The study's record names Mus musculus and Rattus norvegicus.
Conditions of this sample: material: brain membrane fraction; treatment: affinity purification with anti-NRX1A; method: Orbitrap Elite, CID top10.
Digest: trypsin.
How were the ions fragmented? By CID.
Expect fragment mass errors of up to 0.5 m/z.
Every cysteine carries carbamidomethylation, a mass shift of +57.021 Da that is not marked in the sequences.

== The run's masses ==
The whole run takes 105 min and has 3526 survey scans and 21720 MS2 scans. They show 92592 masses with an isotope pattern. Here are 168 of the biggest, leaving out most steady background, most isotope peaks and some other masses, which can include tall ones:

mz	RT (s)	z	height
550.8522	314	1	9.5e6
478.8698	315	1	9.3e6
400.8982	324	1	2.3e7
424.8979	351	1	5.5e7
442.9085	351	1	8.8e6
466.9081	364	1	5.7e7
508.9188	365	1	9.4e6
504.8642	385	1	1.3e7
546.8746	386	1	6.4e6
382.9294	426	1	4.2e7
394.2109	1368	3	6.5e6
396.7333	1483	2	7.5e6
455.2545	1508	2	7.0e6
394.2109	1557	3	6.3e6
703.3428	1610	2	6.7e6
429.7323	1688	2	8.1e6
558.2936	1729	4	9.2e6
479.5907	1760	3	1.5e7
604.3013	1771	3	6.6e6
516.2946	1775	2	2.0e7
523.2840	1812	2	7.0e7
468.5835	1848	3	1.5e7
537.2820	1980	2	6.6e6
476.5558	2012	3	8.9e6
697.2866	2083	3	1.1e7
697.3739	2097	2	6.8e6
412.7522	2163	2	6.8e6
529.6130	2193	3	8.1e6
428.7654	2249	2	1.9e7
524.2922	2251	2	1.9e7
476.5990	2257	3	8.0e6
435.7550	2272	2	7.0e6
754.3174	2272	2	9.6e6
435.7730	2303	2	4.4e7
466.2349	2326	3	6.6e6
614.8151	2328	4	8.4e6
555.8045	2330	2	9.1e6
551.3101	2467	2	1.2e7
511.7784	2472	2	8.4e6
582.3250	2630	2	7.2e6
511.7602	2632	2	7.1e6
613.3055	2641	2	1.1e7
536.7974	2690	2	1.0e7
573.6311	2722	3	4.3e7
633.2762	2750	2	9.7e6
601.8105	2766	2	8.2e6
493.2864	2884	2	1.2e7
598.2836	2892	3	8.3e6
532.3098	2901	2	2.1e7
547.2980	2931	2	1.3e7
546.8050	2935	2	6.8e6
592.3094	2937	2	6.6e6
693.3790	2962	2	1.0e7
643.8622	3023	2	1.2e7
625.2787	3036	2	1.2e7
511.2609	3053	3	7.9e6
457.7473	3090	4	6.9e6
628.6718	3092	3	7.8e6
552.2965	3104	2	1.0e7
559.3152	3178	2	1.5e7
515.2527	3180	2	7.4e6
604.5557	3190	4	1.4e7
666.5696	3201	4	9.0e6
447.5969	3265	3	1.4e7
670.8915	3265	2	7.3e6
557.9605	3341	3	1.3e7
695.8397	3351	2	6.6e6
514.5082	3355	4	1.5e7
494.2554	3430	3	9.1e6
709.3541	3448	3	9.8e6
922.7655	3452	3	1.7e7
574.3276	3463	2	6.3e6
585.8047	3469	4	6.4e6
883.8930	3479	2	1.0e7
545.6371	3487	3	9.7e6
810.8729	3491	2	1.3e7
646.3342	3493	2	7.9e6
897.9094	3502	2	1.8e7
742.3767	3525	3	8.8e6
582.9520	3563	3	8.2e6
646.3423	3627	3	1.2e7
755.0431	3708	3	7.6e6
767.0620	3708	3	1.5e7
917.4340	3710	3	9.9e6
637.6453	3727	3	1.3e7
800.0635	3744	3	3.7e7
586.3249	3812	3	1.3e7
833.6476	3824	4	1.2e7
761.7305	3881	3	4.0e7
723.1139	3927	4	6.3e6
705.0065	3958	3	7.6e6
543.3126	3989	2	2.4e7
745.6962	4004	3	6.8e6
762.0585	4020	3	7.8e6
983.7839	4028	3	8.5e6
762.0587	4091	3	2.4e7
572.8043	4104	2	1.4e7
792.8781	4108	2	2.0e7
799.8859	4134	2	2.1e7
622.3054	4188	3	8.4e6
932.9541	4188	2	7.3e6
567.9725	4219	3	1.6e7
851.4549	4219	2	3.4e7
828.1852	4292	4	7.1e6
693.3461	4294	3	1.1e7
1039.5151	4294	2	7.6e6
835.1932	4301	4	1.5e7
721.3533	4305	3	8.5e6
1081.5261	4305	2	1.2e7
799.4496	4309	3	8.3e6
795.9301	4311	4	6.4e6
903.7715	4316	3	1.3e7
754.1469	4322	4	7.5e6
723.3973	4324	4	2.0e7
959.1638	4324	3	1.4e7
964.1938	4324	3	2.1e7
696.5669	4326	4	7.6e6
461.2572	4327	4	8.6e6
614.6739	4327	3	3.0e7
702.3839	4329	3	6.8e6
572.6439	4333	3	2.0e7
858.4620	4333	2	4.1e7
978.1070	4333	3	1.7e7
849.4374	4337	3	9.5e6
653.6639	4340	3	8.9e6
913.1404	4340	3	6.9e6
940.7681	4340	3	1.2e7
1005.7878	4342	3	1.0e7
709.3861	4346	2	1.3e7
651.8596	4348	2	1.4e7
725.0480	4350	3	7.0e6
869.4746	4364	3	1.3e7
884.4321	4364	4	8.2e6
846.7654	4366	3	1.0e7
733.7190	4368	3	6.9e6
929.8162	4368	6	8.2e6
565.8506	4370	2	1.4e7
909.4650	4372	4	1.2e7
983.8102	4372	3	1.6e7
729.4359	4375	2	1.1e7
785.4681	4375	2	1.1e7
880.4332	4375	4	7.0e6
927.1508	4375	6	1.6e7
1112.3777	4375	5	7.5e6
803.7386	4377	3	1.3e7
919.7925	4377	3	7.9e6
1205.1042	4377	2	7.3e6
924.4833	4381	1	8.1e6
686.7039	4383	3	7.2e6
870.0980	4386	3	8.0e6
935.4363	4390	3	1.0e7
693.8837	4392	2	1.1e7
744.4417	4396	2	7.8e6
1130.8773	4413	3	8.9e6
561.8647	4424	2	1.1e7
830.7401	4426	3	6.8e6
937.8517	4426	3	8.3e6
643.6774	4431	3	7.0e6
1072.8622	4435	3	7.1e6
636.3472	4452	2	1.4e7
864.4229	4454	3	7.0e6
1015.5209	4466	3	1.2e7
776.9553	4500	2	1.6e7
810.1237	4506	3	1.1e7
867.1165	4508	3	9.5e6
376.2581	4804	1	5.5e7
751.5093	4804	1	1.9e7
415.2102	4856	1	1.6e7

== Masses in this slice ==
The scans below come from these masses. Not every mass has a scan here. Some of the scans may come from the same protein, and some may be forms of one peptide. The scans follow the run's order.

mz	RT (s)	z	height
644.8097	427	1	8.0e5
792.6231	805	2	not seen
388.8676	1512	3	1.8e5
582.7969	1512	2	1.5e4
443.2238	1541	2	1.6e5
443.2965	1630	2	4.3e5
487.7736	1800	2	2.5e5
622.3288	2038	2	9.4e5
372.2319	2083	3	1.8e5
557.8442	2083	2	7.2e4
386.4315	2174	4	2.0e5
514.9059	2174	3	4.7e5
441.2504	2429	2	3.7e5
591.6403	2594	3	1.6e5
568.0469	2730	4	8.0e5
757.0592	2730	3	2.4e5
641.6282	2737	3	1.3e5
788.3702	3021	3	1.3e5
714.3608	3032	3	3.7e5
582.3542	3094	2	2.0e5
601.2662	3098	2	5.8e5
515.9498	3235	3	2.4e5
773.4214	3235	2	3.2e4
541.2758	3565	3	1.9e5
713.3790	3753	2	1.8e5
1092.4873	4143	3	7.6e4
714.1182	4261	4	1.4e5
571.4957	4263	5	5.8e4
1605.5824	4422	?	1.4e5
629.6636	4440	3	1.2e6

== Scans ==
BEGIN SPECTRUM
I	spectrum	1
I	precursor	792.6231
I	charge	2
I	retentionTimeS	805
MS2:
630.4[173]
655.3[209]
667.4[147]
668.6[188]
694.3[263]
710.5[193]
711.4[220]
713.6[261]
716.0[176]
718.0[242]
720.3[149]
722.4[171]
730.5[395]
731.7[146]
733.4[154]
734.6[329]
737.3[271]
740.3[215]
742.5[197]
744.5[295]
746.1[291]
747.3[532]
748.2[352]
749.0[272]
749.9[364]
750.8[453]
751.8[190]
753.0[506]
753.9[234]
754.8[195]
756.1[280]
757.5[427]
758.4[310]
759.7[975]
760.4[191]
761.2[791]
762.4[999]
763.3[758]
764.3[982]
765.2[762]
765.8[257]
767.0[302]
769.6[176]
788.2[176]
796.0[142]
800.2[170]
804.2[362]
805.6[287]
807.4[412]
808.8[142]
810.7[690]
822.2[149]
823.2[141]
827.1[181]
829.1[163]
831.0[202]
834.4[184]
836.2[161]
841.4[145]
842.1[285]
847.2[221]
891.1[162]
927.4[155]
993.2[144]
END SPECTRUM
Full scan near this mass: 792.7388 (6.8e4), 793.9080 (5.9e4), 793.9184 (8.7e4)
Matched peaks: none made
Peptide call: unknown

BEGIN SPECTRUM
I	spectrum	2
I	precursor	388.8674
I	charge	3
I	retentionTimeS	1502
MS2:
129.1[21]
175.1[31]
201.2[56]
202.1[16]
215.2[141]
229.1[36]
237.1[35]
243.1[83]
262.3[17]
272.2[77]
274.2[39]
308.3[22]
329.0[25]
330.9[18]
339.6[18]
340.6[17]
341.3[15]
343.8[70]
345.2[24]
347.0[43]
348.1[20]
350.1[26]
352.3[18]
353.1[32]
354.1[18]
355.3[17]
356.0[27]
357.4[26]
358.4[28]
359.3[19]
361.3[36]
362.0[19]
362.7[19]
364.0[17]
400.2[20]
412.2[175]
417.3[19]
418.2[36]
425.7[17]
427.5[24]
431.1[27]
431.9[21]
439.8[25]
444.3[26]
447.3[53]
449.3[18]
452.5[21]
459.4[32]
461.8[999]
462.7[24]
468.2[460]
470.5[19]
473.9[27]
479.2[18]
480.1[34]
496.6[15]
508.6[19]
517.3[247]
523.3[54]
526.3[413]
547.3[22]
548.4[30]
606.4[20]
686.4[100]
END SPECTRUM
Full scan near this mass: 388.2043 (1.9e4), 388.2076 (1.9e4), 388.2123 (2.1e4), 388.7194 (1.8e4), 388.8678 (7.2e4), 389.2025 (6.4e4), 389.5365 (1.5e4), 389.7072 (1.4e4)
Matched peaks: {"175.1": "y1", "272.2": "y2", "523.3": "y4", "686.4": "y5", "343.8": "y5(2+)", "412.2": "y6(2+)", "461.8": "y7(2+)", "526.3": "y8(2+)", "243.1": "b2", "447.3": "b7(2+)", "517.3": "y8-H2O(2+)", "215.2": "a2"}
Peptide call: LEVHYHNPR [high]
Protein: Dopamine beta-hydroxylase (Dbh, Q64237)

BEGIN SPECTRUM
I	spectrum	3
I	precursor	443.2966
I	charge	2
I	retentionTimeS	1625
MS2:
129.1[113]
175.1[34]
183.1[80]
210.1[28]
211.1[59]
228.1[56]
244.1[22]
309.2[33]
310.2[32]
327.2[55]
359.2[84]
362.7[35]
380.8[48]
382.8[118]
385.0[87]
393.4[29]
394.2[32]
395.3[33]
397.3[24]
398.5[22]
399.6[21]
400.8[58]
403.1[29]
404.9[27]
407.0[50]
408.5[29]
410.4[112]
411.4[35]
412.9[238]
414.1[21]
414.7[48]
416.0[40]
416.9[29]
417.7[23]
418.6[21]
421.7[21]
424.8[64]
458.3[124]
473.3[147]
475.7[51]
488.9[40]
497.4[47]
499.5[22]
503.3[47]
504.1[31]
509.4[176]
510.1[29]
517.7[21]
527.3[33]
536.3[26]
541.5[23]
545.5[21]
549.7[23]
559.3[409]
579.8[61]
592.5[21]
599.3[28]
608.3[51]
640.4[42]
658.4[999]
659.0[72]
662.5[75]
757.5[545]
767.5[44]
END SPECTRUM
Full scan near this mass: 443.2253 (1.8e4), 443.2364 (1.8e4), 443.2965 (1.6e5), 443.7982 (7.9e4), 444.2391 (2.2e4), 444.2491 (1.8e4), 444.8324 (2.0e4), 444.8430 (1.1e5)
Matched peaks: {"175.1": "y1", "359.2": "y3", "458.3": "y4", "559.3": "y5", "658.4": "y6", "757.5": "y7", "327.2": "b3", "527.3": "b5", "210.1": "b2-H2O", "211.1": "b2-NH3", "309.2": "b3-H2O", "509.4": "b5-H2O"}
Peptide call: KVVTVLAR [high]
Protein: Dopamine beta-hydroxylase (Dbh, Q64237)

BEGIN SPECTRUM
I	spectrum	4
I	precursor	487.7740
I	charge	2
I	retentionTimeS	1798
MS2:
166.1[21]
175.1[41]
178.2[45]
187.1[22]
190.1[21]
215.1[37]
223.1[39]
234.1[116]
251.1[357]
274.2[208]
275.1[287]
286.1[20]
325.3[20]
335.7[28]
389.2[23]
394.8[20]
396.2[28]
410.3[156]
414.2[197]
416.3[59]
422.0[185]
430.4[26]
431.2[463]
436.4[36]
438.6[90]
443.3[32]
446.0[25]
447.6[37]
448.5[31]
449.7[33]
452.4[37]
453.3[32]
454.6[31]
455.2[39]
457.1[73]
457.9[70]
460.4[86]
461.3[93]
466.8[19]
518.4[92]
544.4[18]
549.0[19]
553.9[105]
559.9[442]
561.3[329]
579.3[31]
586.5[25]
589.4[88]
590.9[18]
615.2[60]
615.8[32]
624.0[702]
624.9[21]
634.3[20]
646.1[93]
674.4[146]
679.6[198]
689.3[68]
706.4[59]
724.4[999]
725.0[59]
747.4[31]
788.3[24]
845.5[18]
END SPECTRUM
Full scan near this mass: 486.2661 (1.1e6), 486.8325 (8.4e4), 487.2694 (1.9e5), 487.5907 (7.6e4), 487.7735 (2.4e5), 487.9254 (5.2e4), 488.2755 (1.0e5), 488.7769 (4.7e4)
Matched peaks: {"175.1": "y1", "389.2": "y3", "460.4": "y4", "561.3": "y5", "724.4": "y6", "431.2": "y7(2+)", "251.1": "b2", "414.2": "b3", "443.3": "y4-NH3", "706.4": "y6-H2O", "234.1": "b2-NH3", "396.2": "b3-H2O", "223.1": "a2"}
Peptide call: LHYTATLR [high]
Protein: Dopamine beta-hydroxylase (Dbh, Q64237)

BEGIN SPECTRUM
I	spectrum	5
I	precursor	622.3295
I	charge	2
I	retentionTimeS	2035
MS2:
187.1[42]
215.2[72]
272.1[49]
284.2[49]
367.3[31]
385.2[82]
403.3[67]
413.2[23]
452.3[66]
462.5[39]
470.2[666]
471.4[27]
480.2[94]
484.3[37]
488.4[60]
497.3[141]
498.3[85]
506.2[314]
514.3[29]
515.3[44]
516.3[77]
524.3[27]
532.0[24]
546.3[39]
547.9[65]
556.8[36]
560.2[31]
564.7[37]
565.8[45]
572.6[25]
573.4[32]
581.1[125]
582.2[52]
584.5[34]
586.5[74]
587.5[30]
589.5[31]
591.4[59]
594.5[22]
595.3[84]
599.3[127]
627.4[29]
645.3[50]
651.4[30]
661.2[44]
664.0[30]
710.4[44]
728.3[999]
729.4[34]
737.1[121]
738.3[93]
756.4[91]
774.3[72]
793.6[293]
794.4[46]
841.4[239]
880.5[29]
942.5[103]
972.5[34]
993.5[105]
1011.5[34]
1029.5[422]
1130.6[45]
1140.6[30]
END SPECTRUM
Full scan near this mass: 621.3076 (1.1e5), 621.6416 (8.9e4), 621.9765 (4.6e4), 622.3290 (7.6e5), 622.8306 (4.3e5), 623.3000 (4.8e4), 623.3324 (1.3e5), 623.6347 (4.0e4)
Matched peaks: {"272.1": "y2", "470.2": "y4", "599.3": "y5", "728.3": "y6", "841.4": "y7", "942.5": "y8", "1029.5": "y9", "515.3": "y9(2+)", "1130.6": "y10", "565.8": "y10(2+)", "215.2": "b2", "403.3": "b4", "516.3": "b5", "645.3": "b6", "774.3": "b7", "972.5": "b9", "452.3": "y4-H2O", "1011.5": "y9-H2O", "506.2": "y9-H2O(2+)", "284.2": "b3-H2O", "385.2": "b4-H2O", "627.4": "b6-H2O", "756.4": "b7-H2O", "187.1": "a2", "471.4": "y4 isotope", "729.4": "y6 isotope"}
Peptide call: ITSTLEEPTPR [high]
Protein: Dopamine beta-hydroxylase (Dbh, Q64237)

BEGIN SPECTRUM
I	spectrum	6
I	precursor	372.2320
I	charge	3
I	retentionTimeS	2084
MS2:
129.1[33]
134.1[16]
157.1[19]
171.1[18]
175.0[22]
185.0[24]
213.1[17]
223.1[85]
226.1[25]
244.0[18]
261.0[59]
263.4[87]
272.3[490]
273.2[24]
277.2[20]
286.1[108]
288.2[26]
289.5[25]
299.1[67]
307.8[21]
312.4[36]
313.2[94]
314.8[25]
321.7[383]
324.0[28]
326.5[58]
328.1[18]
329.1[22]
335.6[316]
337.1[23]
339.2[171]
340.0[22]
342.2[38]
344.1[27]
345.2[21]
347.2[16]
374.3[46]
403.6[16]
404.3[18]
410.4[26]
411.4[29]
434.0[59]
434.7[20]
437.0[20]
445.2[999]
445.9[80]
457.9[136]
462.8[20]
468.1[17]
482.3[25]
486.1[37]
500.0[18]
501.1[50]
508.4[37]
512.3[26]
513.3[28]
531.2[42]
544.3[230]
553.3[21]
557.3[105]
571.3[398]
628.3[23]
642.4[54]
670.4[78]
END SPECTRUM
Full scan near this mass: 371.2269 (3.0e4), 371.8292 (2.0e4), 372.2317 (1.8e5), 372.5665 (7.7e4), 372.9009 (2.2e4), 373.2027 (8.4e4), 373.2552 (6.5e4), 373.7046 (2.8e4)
Matched peaks: {"261.0": "y2", "374.3": "y3", "445.2": "y4", "223.1": "y4(2+)", "544.3": "y5", "272.3": "y5(2+)", "571.3": "b5", "286.1": "b5(2+)", "670.4": "b6", "335.6": "b6(2+)", "129.1": "y1-H2O", "553.3": "b5-H2O"}
Peptide call: LKSEIVALNK [high]
Protein: Ras-specific guanine nucleotide-releasing factor 2 (Rasgrf2, P70392)

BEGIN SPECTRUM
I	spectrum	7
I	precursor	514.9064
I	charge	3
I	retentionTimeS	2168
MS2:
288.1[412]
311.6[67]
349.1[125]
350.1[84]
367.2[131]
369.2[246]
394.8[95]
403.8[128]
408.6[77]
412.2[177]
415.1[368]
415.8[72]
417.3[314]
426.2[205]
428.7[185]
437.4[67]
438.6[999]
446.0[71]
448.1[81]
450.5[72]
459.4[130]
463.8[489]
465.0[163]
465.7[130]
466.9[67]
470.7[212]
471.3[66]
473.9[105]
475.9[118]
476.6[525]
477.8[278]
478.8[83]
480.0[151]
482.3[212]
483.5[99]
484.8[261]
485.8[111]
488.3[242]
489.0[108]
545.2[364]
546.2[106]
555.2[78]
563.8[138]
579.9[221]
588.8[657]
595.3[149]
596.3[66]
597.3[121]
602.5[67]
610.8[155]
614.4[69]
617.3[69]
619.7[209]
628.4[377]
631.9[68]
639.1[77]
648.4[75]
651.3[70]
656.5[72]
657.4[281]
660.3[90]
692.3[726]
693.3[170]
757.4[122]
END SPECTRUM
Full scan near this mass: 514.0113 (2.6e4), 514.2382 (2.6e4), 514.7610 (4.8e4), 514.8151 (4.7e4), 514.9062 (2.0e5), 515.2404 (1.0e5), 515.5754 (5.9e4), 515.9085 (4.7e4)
Matched peaks: {"288.1": "y2", "417.3": "y3", "545.2": "y4", "692.3": "y5", "415.1": "y6(2+)", "463.8": "y7(2+)", "588.8": "y9(2+)", "657.4": "y10(2+)", "438.6": "y10(3+)", "476.6": "y11(3+)", "367.2": "b3", "617.3": "b5", "426.2": "b7(2+)", "563.8": "b9(2+)", "628.4": "b10(2+)", "546.2": "y4 isotope", "693.3": "y5 isotope"}
Peptide call: DNHYSPHFQEIR [high]
Protein: Dopamine beta-hydroxylase (Dbh, Q64237)

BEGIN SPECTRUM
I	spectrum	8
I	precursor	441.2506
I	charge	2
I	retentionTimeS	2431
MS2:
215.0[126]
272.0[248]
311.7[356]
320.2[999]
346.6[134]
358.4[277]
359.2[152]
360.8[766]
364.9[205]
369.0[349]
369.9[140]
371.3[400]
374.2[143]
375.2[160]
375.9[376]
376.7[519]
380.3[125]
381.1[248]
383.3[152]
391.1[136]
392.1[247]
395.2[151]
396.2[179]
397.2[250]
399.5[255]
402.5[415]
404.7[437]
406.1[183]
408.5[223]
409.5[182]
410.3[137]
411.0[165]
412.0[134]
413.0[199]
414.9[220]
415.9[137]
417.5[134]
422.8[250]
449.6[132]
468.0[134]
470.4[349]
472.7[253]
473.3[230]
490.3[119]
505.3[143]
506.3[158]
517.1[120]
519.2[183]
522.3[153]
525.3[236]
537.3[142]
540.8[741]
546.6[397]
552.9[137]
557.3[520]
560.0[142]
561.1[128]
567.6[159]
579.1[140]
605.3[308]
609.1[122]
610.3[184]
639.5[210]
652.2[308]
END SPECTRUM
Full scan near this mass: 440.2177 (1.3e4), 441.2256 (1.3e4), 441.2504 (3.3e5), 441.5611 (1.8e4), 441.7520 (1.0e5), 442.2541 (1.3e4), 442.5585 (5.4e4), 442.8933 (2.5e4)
Matched peaks: {"369.0": "b3", "272.0": "b2 or y2", "610.3": "y5 or b5"}
Peptide call: DRPQLPR [very low]
Protein: RCG38364 (rCG_38364, A6KTQ5, Rattus norvegicus), if the peptide is right

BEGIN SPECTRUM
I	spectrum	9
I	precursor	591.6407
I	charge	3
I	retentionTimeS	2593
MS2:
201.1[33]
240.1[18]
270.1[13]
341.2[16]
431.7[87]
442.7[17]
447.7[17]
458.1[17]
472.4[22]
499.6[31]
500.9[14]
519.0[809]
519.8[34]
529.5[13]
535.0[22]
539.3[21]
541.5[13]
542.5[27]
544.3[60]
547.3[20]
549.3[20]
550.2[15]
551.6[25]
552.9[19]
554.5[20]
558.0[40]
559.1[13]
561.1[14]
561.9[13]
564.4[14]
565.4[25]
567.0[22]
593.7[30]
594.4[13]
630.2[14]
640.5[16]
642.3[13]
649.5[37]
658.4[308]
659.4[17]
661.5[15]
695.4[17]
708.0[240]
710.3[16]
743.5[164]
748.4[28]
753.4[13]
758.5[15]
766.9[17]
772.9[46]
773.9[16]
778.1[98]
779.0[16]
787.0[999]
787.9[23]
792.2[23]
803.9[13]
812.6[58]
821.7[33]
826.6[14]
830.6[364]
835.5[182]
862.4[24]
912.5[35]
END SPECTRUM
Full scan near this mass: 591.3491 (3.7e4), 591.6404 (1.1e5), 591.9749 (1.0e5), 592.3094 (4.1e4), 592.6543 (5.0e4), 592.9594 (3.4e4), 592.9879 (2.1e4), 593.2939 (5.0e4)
Matched peaks: {"539.3": "y4", "544.3": "y9(2+)", "658.4": "y11(2+)", "708.0": "y12(2+)", "743.5": "y13(2+)", "787.0": "y14(2+)", "830.6": "y15(2+)", "201.1": "b2", "649.5": "y11-H2O(2+)", "778.1": "y14-H2O(2+)"}
Peptide call: LSSAVEVSSCITTYKK [high]
Protein: Disks large-associated protein 1 (Dlgap1, Q9D415)

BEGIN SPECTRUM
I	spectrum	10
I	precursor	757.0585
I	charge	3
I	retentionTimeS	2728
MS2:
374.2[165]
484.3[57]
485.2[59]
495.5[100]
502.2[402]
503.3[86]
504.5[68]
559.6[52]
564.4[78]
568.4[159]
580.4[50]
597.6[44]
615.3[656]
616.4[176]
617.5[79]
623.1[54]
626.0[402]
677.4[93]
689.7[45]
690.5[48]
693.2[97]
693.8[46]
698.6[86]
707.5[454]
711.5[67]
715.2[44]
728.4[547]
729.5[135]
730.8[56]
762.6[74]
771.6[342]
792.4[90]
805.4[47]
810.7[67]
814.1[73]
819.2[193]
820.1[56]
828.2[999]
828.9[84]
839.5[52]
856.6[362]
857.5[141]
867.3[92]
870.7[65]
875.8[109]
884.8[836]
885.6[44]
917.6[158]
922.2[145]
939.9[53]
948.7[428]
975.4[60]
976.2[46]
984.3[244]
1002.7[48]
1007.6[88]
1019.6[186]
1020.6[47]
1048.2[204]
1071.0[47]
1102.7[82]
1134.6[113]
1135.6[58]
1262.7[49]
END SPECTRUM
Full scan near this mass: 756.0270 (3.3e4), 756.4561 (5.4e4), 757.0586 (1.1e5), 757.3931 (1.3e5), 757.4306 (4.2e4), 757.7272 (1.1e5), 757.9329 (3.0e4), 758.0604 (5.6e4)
Matched peaks: {"374.2": "y3", "502.2": "y4", "615.3": "y5", "728.4": "y6", "856.6": "y7", "1019.6": "y8", "1134.6": "y9", "1262.7": "y10", "922.2": "y15(2+)", "1071.0": "y18(2+)", "564.4": "b5", "677.4": "b6", "792.4": "b7", "1007.6": "b9", "568.4": "b10(2+)", "626.0": "b11(2+)", "707.5": "b12(2+)", "771.6": "b13(2+)", "828.2": "b14(2+)", "884.8": "b15(2+)", "948.7": "b16(2+)", "984.3": "b17(2+)", "1048.2": "b18(2+)", "484.3": "y4-H2O", "485.2": "y4-NH3", "711.5": "y6-NH3", "839.5": "y7-NH3", "495.5": "b9-H2O(2+)", "503.3": "y4 isotope", "616.4": "y5 isotope", "729.5": "y6 isotope", "857.5": "y7 isotope", "1020.6": "y8 isotope"}
Peptide call: KGQIHLDSQQDYQLLQAQR [high]
Protein: Dopamine beta-hydroxylase (Dbh, Q64237)

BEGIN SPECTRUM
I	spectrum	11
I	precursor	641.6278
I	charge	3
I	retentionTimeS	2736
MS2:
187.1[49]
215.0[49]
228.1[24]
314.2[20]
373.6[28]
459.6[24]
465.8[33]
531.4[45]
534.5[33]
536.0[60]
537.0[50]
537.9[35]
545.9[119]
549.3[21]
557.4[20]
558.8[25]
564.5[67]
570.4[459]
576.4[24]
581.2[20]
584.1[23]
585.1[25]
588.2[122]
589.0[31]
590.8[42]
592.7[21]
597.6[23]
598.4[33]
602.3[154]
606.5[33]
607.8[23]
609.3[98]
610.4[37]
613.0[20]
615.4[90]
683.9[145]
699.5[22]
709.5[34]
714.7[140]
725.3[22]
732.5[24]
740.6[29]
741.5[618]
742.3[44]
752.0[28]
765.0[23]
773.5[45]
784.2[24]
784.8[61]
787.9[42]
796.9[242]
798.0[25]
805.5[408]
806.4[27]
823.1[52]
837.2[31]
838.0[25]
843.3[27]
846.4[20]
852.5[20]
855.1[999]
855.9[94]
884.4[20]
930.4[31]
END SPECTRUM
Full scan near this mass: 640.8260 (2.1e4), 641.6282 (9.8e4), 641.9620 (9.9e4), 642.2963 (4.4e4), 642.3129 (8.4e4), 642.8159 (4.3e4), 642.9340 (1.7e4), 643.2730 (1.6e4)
Matched peaks: {"609.3": "y5", "843.3": "y7", "930.4": "y8", "465.8": "y8(2+)", "545.9": "y9(2+)", "602.3": "y10(2+)", "683.9": "y11(2+)", "741.5": "y12(2+)", "805.5": "y13(2+)", "855.1": "y14(2+)", "570.4": "y14(3+)", "215.0": "b2", "314.2": "b3", "557.4": "b5", "187.1": "a2", "610.4": "y5 isotope"}
Peptide call: TIVQDYICSPHAESM(ox)R [high]
Protein: Ras-specific guanine nucleotide-releasing factor 2 (Rasgrf2, P70392)

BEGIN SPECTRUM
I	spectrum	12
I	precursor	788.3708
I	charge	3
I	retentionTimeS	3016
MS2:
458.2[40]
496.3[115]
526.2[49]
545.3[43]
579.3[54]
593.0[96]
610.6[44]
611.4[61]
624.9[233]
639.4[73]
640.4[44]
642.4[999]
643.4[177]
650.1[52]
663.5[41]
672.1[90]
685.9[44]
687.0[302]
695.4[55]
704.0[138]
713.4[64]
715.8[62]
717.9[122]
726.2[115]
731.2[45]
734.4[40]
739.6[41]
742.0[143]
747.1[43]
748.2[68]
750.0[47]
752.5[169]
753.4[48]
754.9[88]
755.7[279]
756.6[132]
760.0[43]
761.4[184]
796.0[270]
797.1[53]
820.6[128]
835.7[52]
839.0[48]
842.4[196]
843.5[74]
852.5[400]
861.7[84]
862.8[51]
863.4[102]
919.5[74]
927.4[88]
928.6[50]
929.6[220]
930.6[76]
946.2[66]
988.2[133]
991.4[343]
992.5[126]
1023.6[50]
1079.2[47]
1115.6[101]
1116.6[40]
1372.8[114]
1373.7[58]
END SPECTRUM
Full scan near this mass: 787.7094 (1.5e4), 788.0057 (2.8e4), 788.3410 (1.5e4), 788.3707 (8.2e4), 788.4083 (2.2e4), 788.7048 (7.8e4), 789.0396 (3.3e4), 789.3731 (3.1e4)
Matched peaks: {"458.2": "y4", "545.3": "y5", "642.4": "y6", "755.7": "y7", "842.4": "y8", "929.6": "y9", "1115.6": "y10", "1372.8": "y12", "687.0": "y12(2+)", "919.5": "y16(2+)", "988.2": "y17(2+)", "1023.6": "y18(2+)", "526.2": "b4", "639.4": "b5", "726.2": "b6", "863.4": "b7", "991.4": "b8", "496.3": "b8(2+)", "624.9": "b10(2+)", "717.9": "b11(2+)", "761.4": "b12(2+)", "861.7": "b14(2+)", "742.0": "y13-H2O(2+)", "752.5": "b12-H2O(2+)", "796.0": "b13-H2O(2+)", "852.5": "b14-H2O(2+)", "643.4": "y6 isotope", "756.6": "y7 isotope", "843.5": "y8 isotope", "930.6": "y9 isotope", "992.5": "b8 isotope", "1116.6": "y10 isotope", "1373.7": "y12 isotope"}
Peptide call: (ac)-M(ox)QAHLSHQPCWSSLPSPSVR [high]
Protein: Dopamine beta-hydroxylase (Dbh, Q64237)

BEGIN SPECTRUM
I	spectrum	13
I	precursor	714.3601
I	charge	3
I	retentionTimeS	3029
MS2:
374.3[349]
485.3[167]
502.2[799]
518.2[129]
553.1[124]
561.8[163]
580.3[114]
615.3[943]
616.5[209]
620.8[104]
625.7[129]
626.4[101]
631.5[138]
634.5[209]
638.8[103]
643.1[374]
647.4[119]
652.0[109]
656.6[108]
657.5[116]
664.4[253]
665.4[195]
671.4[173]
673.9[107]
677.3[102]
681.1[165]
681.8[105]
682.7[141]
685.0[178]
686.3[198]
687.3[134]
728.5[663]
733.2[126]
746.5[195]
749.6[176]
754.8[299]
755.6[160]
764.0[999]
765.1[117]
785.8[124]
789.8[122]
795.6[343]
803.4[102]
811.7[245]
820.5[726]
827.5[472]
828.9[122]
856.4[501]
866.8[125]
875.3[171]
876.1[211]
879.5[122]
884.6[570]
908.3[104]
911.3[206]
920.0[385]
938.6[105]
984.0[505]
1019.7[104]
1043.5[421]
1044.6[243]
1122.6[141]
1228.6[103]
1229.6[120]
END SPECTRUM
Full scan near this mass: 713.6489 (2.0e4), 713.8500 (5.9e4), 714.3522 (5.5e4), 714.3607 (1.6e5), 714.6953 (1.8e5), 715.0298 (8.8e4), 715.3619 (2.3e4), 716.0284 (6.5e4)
Relative to scan 10, the neutral mass is about 128.10 Da lighter. Shared peaks include scan 10's y3, y4, y5, y6 and y7. Shifted by that mass, divided by the ion's charge: scan 10's b7 to 664.4 (b6 here), b9 to 879.5 (b8 here), b11(2+) to 561.8 (b10(2+) here), b12(2+) to 643.1 (b11(2+) here), b14(2+) to 764.0 (b13(2+) here).
Matched peaks: {"374.3": "y3", "502.2": "y4", "615.3": "y5", "728.5": "y6", "856.4": "y7", "664.4": "b6", "879.5": "b8", "1122.6": "b10", "561.8": "b10(2+)", "643.1": "b11(2+)", "764.0": "b13(2+)", "820.5": "b14(2+)", "884.6": "b15(2+)", "920.0": "b16(2+)", "984.0": "b17(2+)", "485.3": "y4-NH3", "754.8": "b13-H2O(2+)", "616.5": "y5 isotope"}
Peptide call: GQIHLDSQQDYQLLQAQR [high]
Protein: Dopamine beta-hydroxylase (Dbh, Q64237)

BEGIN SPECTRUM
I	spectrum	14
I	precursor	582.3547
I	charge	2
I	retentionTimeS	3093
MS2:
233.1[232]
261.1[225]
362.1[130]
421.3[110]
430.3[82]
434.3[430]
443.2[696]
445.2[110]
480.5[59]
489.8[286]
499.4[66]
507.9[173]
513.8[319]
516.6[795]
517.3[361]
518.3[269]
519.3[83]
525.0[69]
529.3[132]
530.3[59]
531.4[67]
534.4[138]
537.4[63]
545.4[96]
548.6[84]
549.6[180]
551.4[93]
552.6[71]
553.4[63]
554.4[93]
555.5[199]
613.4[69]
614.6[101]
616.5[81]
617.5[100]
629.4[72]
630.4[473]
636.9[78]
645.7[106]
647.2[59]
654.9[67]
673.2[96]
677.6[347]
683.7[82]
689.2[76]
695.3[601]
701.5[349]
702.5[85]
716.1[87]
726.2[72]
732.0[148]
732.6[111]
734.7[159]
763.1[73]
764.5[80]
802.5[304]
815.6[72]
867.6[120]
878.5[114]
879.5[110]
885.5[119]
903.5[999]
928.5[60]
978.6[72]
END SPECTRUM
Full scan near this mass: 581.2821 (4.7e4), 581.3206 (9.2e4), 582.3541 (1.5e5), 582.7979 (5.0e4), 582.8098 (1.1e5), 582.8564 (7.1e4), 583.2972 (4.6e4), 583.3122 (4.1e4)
Matched peaks: {"430.3": "y4", "529.3": "y5", "630.4": "y6", "701.5": "y7", "802.5": "y8", "903.5": "y9", "261.1": "b2", "362.1": "b3", "534.4": "b5", "613.4": "y6-NH3", "885.5": "y9-H2O", "445.2": "b4-H2O", "815.6": "b8-H2O", "928.5": "b9-H2O", "233.1": "a2", "530.3": "y5 isotope", "702.5": "y7 isotope"}
Peptide call: IFTTATVVLAK [high]
Protein: Ras-specific guanine nucleotide-releasing factor 2 (Rasgrf2, P70392)

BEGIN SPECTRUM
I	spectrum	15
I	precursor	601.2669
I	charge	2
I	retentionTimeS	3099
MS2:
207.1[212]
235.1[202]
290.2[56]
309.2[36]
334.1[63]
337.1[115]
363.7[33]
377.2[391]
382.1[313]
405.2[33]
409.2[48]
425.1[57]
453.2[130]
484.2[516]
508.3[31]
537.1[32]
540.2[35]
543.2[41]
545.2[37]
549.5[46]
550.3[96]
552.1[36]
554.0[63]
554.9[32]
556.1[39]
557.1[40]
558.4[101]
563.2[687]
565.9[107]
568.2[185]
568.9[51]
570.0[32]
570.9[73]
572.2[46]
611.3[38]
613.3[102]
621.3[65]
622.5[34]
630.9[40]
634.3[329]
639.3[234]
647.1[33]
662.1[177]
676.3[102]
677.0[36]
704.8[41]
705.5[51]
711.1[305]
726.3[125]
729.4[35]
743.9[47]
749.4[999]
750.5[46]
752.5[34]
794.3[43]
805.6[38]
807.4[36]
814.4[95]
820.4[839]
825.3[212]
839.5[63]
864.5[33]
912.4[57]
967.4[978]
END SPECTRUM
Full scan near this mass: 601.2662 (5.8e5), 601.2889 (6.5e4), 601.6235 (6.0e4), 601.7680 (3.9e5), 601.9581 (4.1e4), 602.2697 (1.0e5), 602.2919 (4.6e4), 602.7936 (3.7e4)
Matched peaks: {"290.2": "y2", "377.2": "y3", "563.2": "y4", "634.3": "y5", "749.4": "y6", "820.4": "y7", "967.4": "y8", "484.2": "y8(2+)", "565.9": "y9(2+)", "235.1": "b2", "382.1": "b3", "453.2": "b4", "568.2": "b5", "639.3": "b6", "825.3": "b7", "912.4": "b8", "545.2": "y4-H2O", "550.3": "b5-H2O", "621.3": "b6-H2O", "807.4": "b7-H2O", "207.1": "a2", "425.1": "a4", "611.3": "a6", "750.5": "y6 isotope"}
Peptide call: AYFADAWSDR [high]
Protein: Dopamine beta-hydroxylase (Dbh, Q64237)

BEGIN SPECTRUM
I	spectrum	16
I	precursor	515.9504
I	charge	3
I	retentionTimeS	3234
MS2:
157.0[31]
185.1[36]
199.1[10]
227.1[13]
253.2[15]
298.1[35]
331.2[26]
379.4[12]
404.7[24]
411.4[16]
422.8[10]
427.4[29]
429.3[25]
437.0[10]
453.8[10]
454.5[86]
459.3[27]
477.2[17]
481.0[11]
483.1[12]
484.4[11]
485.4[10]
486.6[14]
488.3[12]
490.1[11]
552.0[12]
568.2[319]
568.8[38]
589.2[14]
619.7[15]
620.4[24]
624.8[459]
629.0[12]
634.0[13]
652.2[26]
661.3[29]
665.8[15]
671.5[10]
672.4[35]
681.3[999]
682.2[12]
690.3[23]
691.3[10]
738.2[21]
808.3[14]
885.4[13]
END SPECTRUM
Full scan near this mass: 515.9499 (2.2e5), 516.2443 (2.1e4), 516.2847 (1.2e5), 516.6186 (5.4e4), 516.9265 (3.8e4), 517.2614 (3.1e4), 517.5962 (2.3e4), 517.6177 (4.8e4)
Matched peaks: {"331.2": "y2", "459.3": "y7(2+)", "568.2": "y9(2+)", "624.8": "y10(2+)", "681.3": "y11(2+)", "454.5": "y11(3+)", "738.2": "y12(2+)", "185.1": "b2", "298.1": "b3", "672.4": "y11-H2O(2+)"}
Peptide call: AIIIFANEDDIRR [high]
Protein: Metabotropic glutamate receptor 4 (Grm4, Q68EF4)

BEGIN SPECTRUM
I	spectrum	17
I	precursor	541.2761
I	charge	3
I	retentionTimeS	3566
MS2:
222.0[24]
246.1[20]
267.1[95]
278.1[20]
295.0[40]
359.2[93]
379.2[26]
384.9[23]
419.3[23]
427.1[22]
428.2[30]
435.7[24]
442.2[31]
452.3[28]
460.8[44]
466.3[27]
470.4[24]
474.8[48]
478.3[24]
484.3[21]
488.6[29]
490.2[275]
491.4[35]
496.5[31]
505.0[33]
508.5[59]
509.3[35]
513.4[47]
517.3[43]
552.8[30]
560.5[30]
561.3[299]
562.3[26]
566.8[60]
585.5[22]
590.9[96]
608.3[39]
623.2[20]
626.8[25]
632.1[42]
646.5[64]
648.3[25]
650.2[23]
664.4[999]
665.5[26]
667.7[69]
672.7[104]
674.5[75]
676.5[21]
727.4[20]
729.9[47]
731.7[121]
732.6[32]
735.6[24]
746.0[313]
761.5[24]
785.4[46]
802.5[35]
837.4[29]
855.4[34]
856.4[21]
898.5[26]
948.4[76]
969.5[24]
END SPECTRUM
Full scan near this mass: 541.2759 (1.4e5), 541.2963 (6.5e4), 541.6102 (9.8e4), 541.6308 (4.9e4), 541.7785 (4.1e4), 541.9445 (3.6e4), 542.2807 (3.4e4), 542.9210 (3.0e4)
Matched peaks: {"246.1": "y2", "359.2": "y3", "490.2": "y4", "561.3": "y5", "674.5": "y6", "837.4": "y7", "419.3": "y7(2+)", "672.7": "y12(2+)", "729.9": "y13(2+)", "278.1": "b2", "785.4": "b7", "948.4": "b8", "379.2": "a3", "491.4": "y4 isotope", "562.3": "y5 isotope"}
Peptide call: YNEGHALYLAMLAR [high]
Protein: Ras-specific guanine nucleotide-releasing factor 2 (Rasgrf2, P70392)

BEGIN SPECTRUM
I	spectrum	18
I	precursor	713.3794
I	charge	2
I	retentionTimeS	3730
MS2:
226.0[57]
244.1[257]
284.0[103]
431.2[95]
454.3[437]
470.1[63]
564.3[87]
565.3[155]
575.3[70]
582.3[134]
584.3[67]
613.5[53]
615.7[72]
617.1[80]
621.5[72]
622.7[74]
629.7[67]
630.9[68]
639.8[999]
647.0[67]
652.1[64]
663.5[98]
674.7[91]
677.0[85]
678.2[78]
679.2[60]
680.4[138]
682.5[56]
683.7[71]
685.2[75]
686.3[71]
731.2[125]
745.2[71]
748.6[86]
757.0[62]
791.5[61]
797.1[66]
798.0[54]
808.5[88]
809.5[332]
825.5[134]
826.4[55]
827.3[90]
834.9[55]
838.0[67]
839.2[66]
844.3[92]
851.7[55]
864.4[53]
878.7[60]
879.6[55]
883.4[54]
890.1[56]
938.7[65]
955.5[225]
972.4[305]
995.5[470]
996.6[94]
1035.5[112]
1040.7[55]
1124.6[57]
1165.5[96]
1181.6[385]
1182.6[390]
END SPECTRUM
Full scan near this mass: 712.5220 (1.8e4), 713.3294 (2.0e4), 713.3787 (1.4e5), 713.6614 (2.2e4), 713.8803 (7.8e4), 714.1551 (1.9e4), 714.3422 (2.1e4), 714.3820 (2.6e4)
Matched peaks: {"244.1": "y2", "454.3": "y4", "582.3": "y5", "809.5": "y7", "995.5": "y8", "1124.6": "y9", "1181.6": "y10", "639.8": "y11(2+)", "431.2": "b4", "617.1": "b5", "731.2": "b6", "844.3": "b7", "972.4": "b8", "1182.6": "b10", "226.0": "y2-H2O", "564.3": "y5-H2O", "565.3": "y5-NH3", "791.5": "y7-H2O", "827.3": "b7-NH3", "955.5": "b8-NH3", "1165.5": "b10-NH3", "996.6": "y8 isotope"}
Peptide call: FPGEWNLQPLPK [high]
Protein: Dopamine beta-hydroxylase (Dbh, Q64237)

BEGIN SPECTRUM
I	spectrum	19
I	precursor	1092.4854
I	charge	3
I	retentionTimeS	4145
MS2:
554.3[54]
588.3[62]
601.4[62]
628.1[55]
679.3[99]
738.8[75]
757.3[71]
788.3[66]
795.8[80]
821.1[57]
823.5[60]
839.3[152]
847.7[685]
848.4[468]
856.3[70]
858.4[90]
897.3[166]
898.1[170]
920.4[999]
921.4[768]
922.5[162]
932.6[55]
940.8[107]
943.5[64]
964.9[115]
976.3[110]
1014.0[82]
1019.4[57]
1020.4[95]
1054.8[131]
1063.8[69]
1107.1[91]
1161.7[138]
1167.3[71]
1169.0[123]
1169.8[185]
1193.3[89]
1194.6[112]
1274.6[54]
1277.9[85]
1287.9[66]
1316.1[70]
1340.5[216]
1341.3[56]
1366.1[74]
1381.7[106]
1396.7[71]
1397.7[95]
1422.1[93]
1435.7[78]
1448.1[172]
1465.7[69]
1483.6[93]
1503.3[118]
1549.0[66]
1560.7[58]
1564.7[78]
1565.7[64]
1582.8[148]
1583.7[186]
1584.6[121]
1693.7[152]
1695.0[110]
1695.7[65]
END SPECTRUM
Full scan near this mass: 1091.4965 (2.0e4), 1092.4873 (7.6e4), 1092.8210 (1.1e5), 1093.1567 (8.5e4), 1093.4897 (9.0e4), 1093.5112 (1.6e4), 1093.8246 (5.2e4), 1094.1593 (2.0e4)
Matched peaks: {"823.5": "y6", "920.4": "y7", "1019.4": "y8", "1193.3": "y10", "1340.5": "y11", "1693.7": "y14", "847.7": "y14(2+)", "897.3": "y15(2+)", "940.8": "y16(2+)", "976.3": "y17(2+)", "1169.0": "y20(2+)", "679.3": "b6", "839.3": "b7", "1396.7": "b12", "1483.6": "b13", "1582.8": "b14"}
Peptide call: FSSEEVCTCPQASVPQQFSSVPWNSFNR [fairly high]
Protein: Dopamine beta-hydroxylase (Dbh, Q64237)

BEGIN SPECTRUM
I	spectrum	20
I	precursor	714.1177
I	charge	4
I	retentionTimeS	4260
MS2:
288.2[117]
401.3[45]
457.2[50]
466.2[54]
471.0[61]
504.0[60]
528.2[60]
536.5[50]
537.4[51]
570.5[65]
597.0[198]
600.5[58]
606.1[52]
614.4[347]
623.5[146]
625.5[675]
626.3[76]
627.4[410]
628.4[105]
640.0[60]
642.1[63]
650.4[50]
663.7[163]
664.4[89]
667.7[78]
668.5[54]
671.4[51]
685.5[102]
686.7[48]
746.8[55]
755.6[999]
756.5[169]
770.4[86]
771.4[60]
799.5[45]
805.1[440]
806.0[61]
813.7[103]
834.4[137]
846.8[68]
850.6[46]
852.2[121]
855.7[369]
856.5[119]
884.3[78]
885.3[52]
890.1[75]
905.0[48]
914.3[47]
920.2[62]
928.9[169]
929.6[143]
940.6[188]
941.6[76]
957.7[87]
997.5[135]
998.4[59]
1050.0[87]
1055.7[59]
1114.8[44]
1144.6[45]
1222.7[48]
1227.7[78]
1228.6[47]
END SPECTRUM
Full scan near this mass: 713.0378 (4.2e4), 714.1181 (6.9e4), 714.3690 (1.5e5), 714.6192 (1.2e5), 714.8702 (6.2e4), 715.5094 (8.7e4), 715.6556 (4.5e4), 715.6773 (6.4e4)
Matched peaks: {"288.2": "y2", "627.4": "y5", "940.6": "y8", "1055.7": "y9", "597.0": "y10(2+)", "625.5": "y11(2+)", "805.1": "y14(2+)", "855.7": "y15(2+)", "928.9": "y16(2+)", "852.2": "y21(3+)", "671.4": "b6", "834.4": "b7", "997.5": "b8", "1144.6": "b9", "623.5": "b10(2+)", "957.7": "b16(2+)", "1050.0": "b18(2+)", "1227.7": "b10-H2O", "755.6": "y13(2+) or y6", "628.4": "y5 isotope", "941.6": "y8 isotope", "998.4": "b8 isotope"}
Peptide call: DALDKQYYFTVLFGHDGQKPLELR [high]
Protein: Ras-specific guanine nucleotide-releasing factor 2 (Rasgrf2, P70392)

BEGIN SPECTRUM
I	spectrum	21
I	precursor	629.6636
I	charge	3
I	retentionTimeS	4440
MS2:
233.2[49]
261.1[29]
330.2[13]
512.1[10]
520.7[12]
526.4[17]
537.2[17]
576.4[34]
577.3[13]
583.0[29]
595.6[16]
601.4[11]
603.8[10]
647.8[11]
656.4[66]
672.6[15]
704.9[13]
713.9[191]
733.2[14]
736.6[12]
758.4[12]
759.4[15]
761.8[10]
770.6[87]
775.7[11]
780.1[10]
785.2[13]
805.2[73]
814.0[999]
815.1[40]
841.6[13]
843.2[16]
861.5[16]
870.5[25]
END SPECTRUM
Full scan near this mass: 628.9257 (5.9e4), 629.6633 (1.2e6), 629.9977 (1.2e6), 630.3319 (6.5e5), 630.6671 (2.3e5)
Matched peaks: {"583.0": "y9(2+)", "713.9": "y11(2+)", "770.6": "y12(2+)", "814.0": "y13(2+)", "870.5": "y14(2+)", "261.1": "b2", "805.2": "y13-H2O(2+)", "233.2": "a2"}
Peptide call: FLSIDFLNTFLHTYR [high]
Protein: Ras-specific guanine nucleotide-releasing factor 2 (Rasgrf2, P70392)

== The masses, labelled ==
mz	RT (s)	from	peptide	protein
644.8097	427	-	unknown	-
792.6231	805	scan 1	unknown	-
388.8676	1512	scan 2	LEVHYHNPR	Dbh
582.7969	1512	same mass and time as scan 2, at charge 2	LEVHYHNPR	Dbh
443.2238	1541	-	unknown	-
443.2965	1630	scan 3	KVVTVLAR	Dbh
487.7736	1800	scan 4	LHYTATLR	Dbh
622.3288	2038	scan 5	ITSTLEEPTPR	Dbh
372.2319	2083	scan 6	LKSEIVALNK	Rasgrf2
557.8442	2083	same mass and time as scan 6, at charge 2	LKSEIVALNK	Rasgrf2
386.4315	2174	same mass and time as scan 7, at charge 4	DNHYSPHFQEIR	Dbh
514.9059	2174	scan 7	DNHYSPHFQEIR	Dbh
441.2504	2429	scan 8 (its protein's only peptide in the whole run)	DRPQLPR (only a guess)	RCG38364 (A6KTQ5), if the peptide is right (rests on one peptide)
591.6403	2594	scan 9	LSSAVEVSSCITTYKK	Dlgap1
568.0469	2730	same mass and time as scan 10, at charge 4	KGQIHLDSQQDYQLLQAQR	Dbh
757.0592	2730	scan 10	KGQIHLDSQQDYQLLQAQR	Dbh
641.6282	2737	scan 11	TIVQDYICSPHAESM(ox)R	Rasgrf2
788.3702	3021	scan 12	(ac)-M(ox)QAHLSHQPCWSSLPSPSVR	Dbh
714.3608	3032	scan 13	GQIHLDSQQDYQLLQAQR	Dbh
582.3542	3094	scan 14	IFTTATVVLAK	Rasgrf2
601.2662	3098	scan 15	AYFADAWSDR	Dbh
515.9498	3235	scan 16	AIIIFANEDDIRR	Grm4
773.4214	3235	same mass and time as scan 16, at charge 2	AIIIFANEDDIRR	Grm4
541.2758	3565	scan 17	YNEGHALYLAMLAR	Rasgrf2
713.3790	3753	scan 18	FPGEWNLQPLPK	Dbh
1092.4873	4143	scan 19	FSSEEVCTCPQASVPQQFSSVPWNSFNR	Dbh
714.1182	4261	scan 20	DALDKQYYFTVLFGHDGQKPLELR	Rasgrf2
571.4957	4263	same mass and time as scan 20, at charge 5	DALDKQYYFTVLFGHDGQKPLELR	Rasgrf2
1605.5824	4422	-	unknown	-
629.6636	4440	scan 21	FLSIDFLNTFLHTYR	Rasgrf2

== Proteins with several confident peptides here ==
- Scans 2, 3, 4, 5, 7, 10, 12, 13, 15, 18 and 19: 11 peptides of Dopamine beta-hydroxylase (Dbh, Q64237). These scans cover residues 1-20, 114-142, 334-342, 355-362, 423-430, 441-452, 526-553 and 577-599 of its 622 residues.
- Scans 6, 11, 14, 17, 20 and 21: 6 peptides of Ras-specific guanine nucleotide-releasing factor 2 (Rasgrf2, P70392). These scans cover residues 7-20, 91-114, 178-187, 227-242 and 656-681 of its 1189 residues.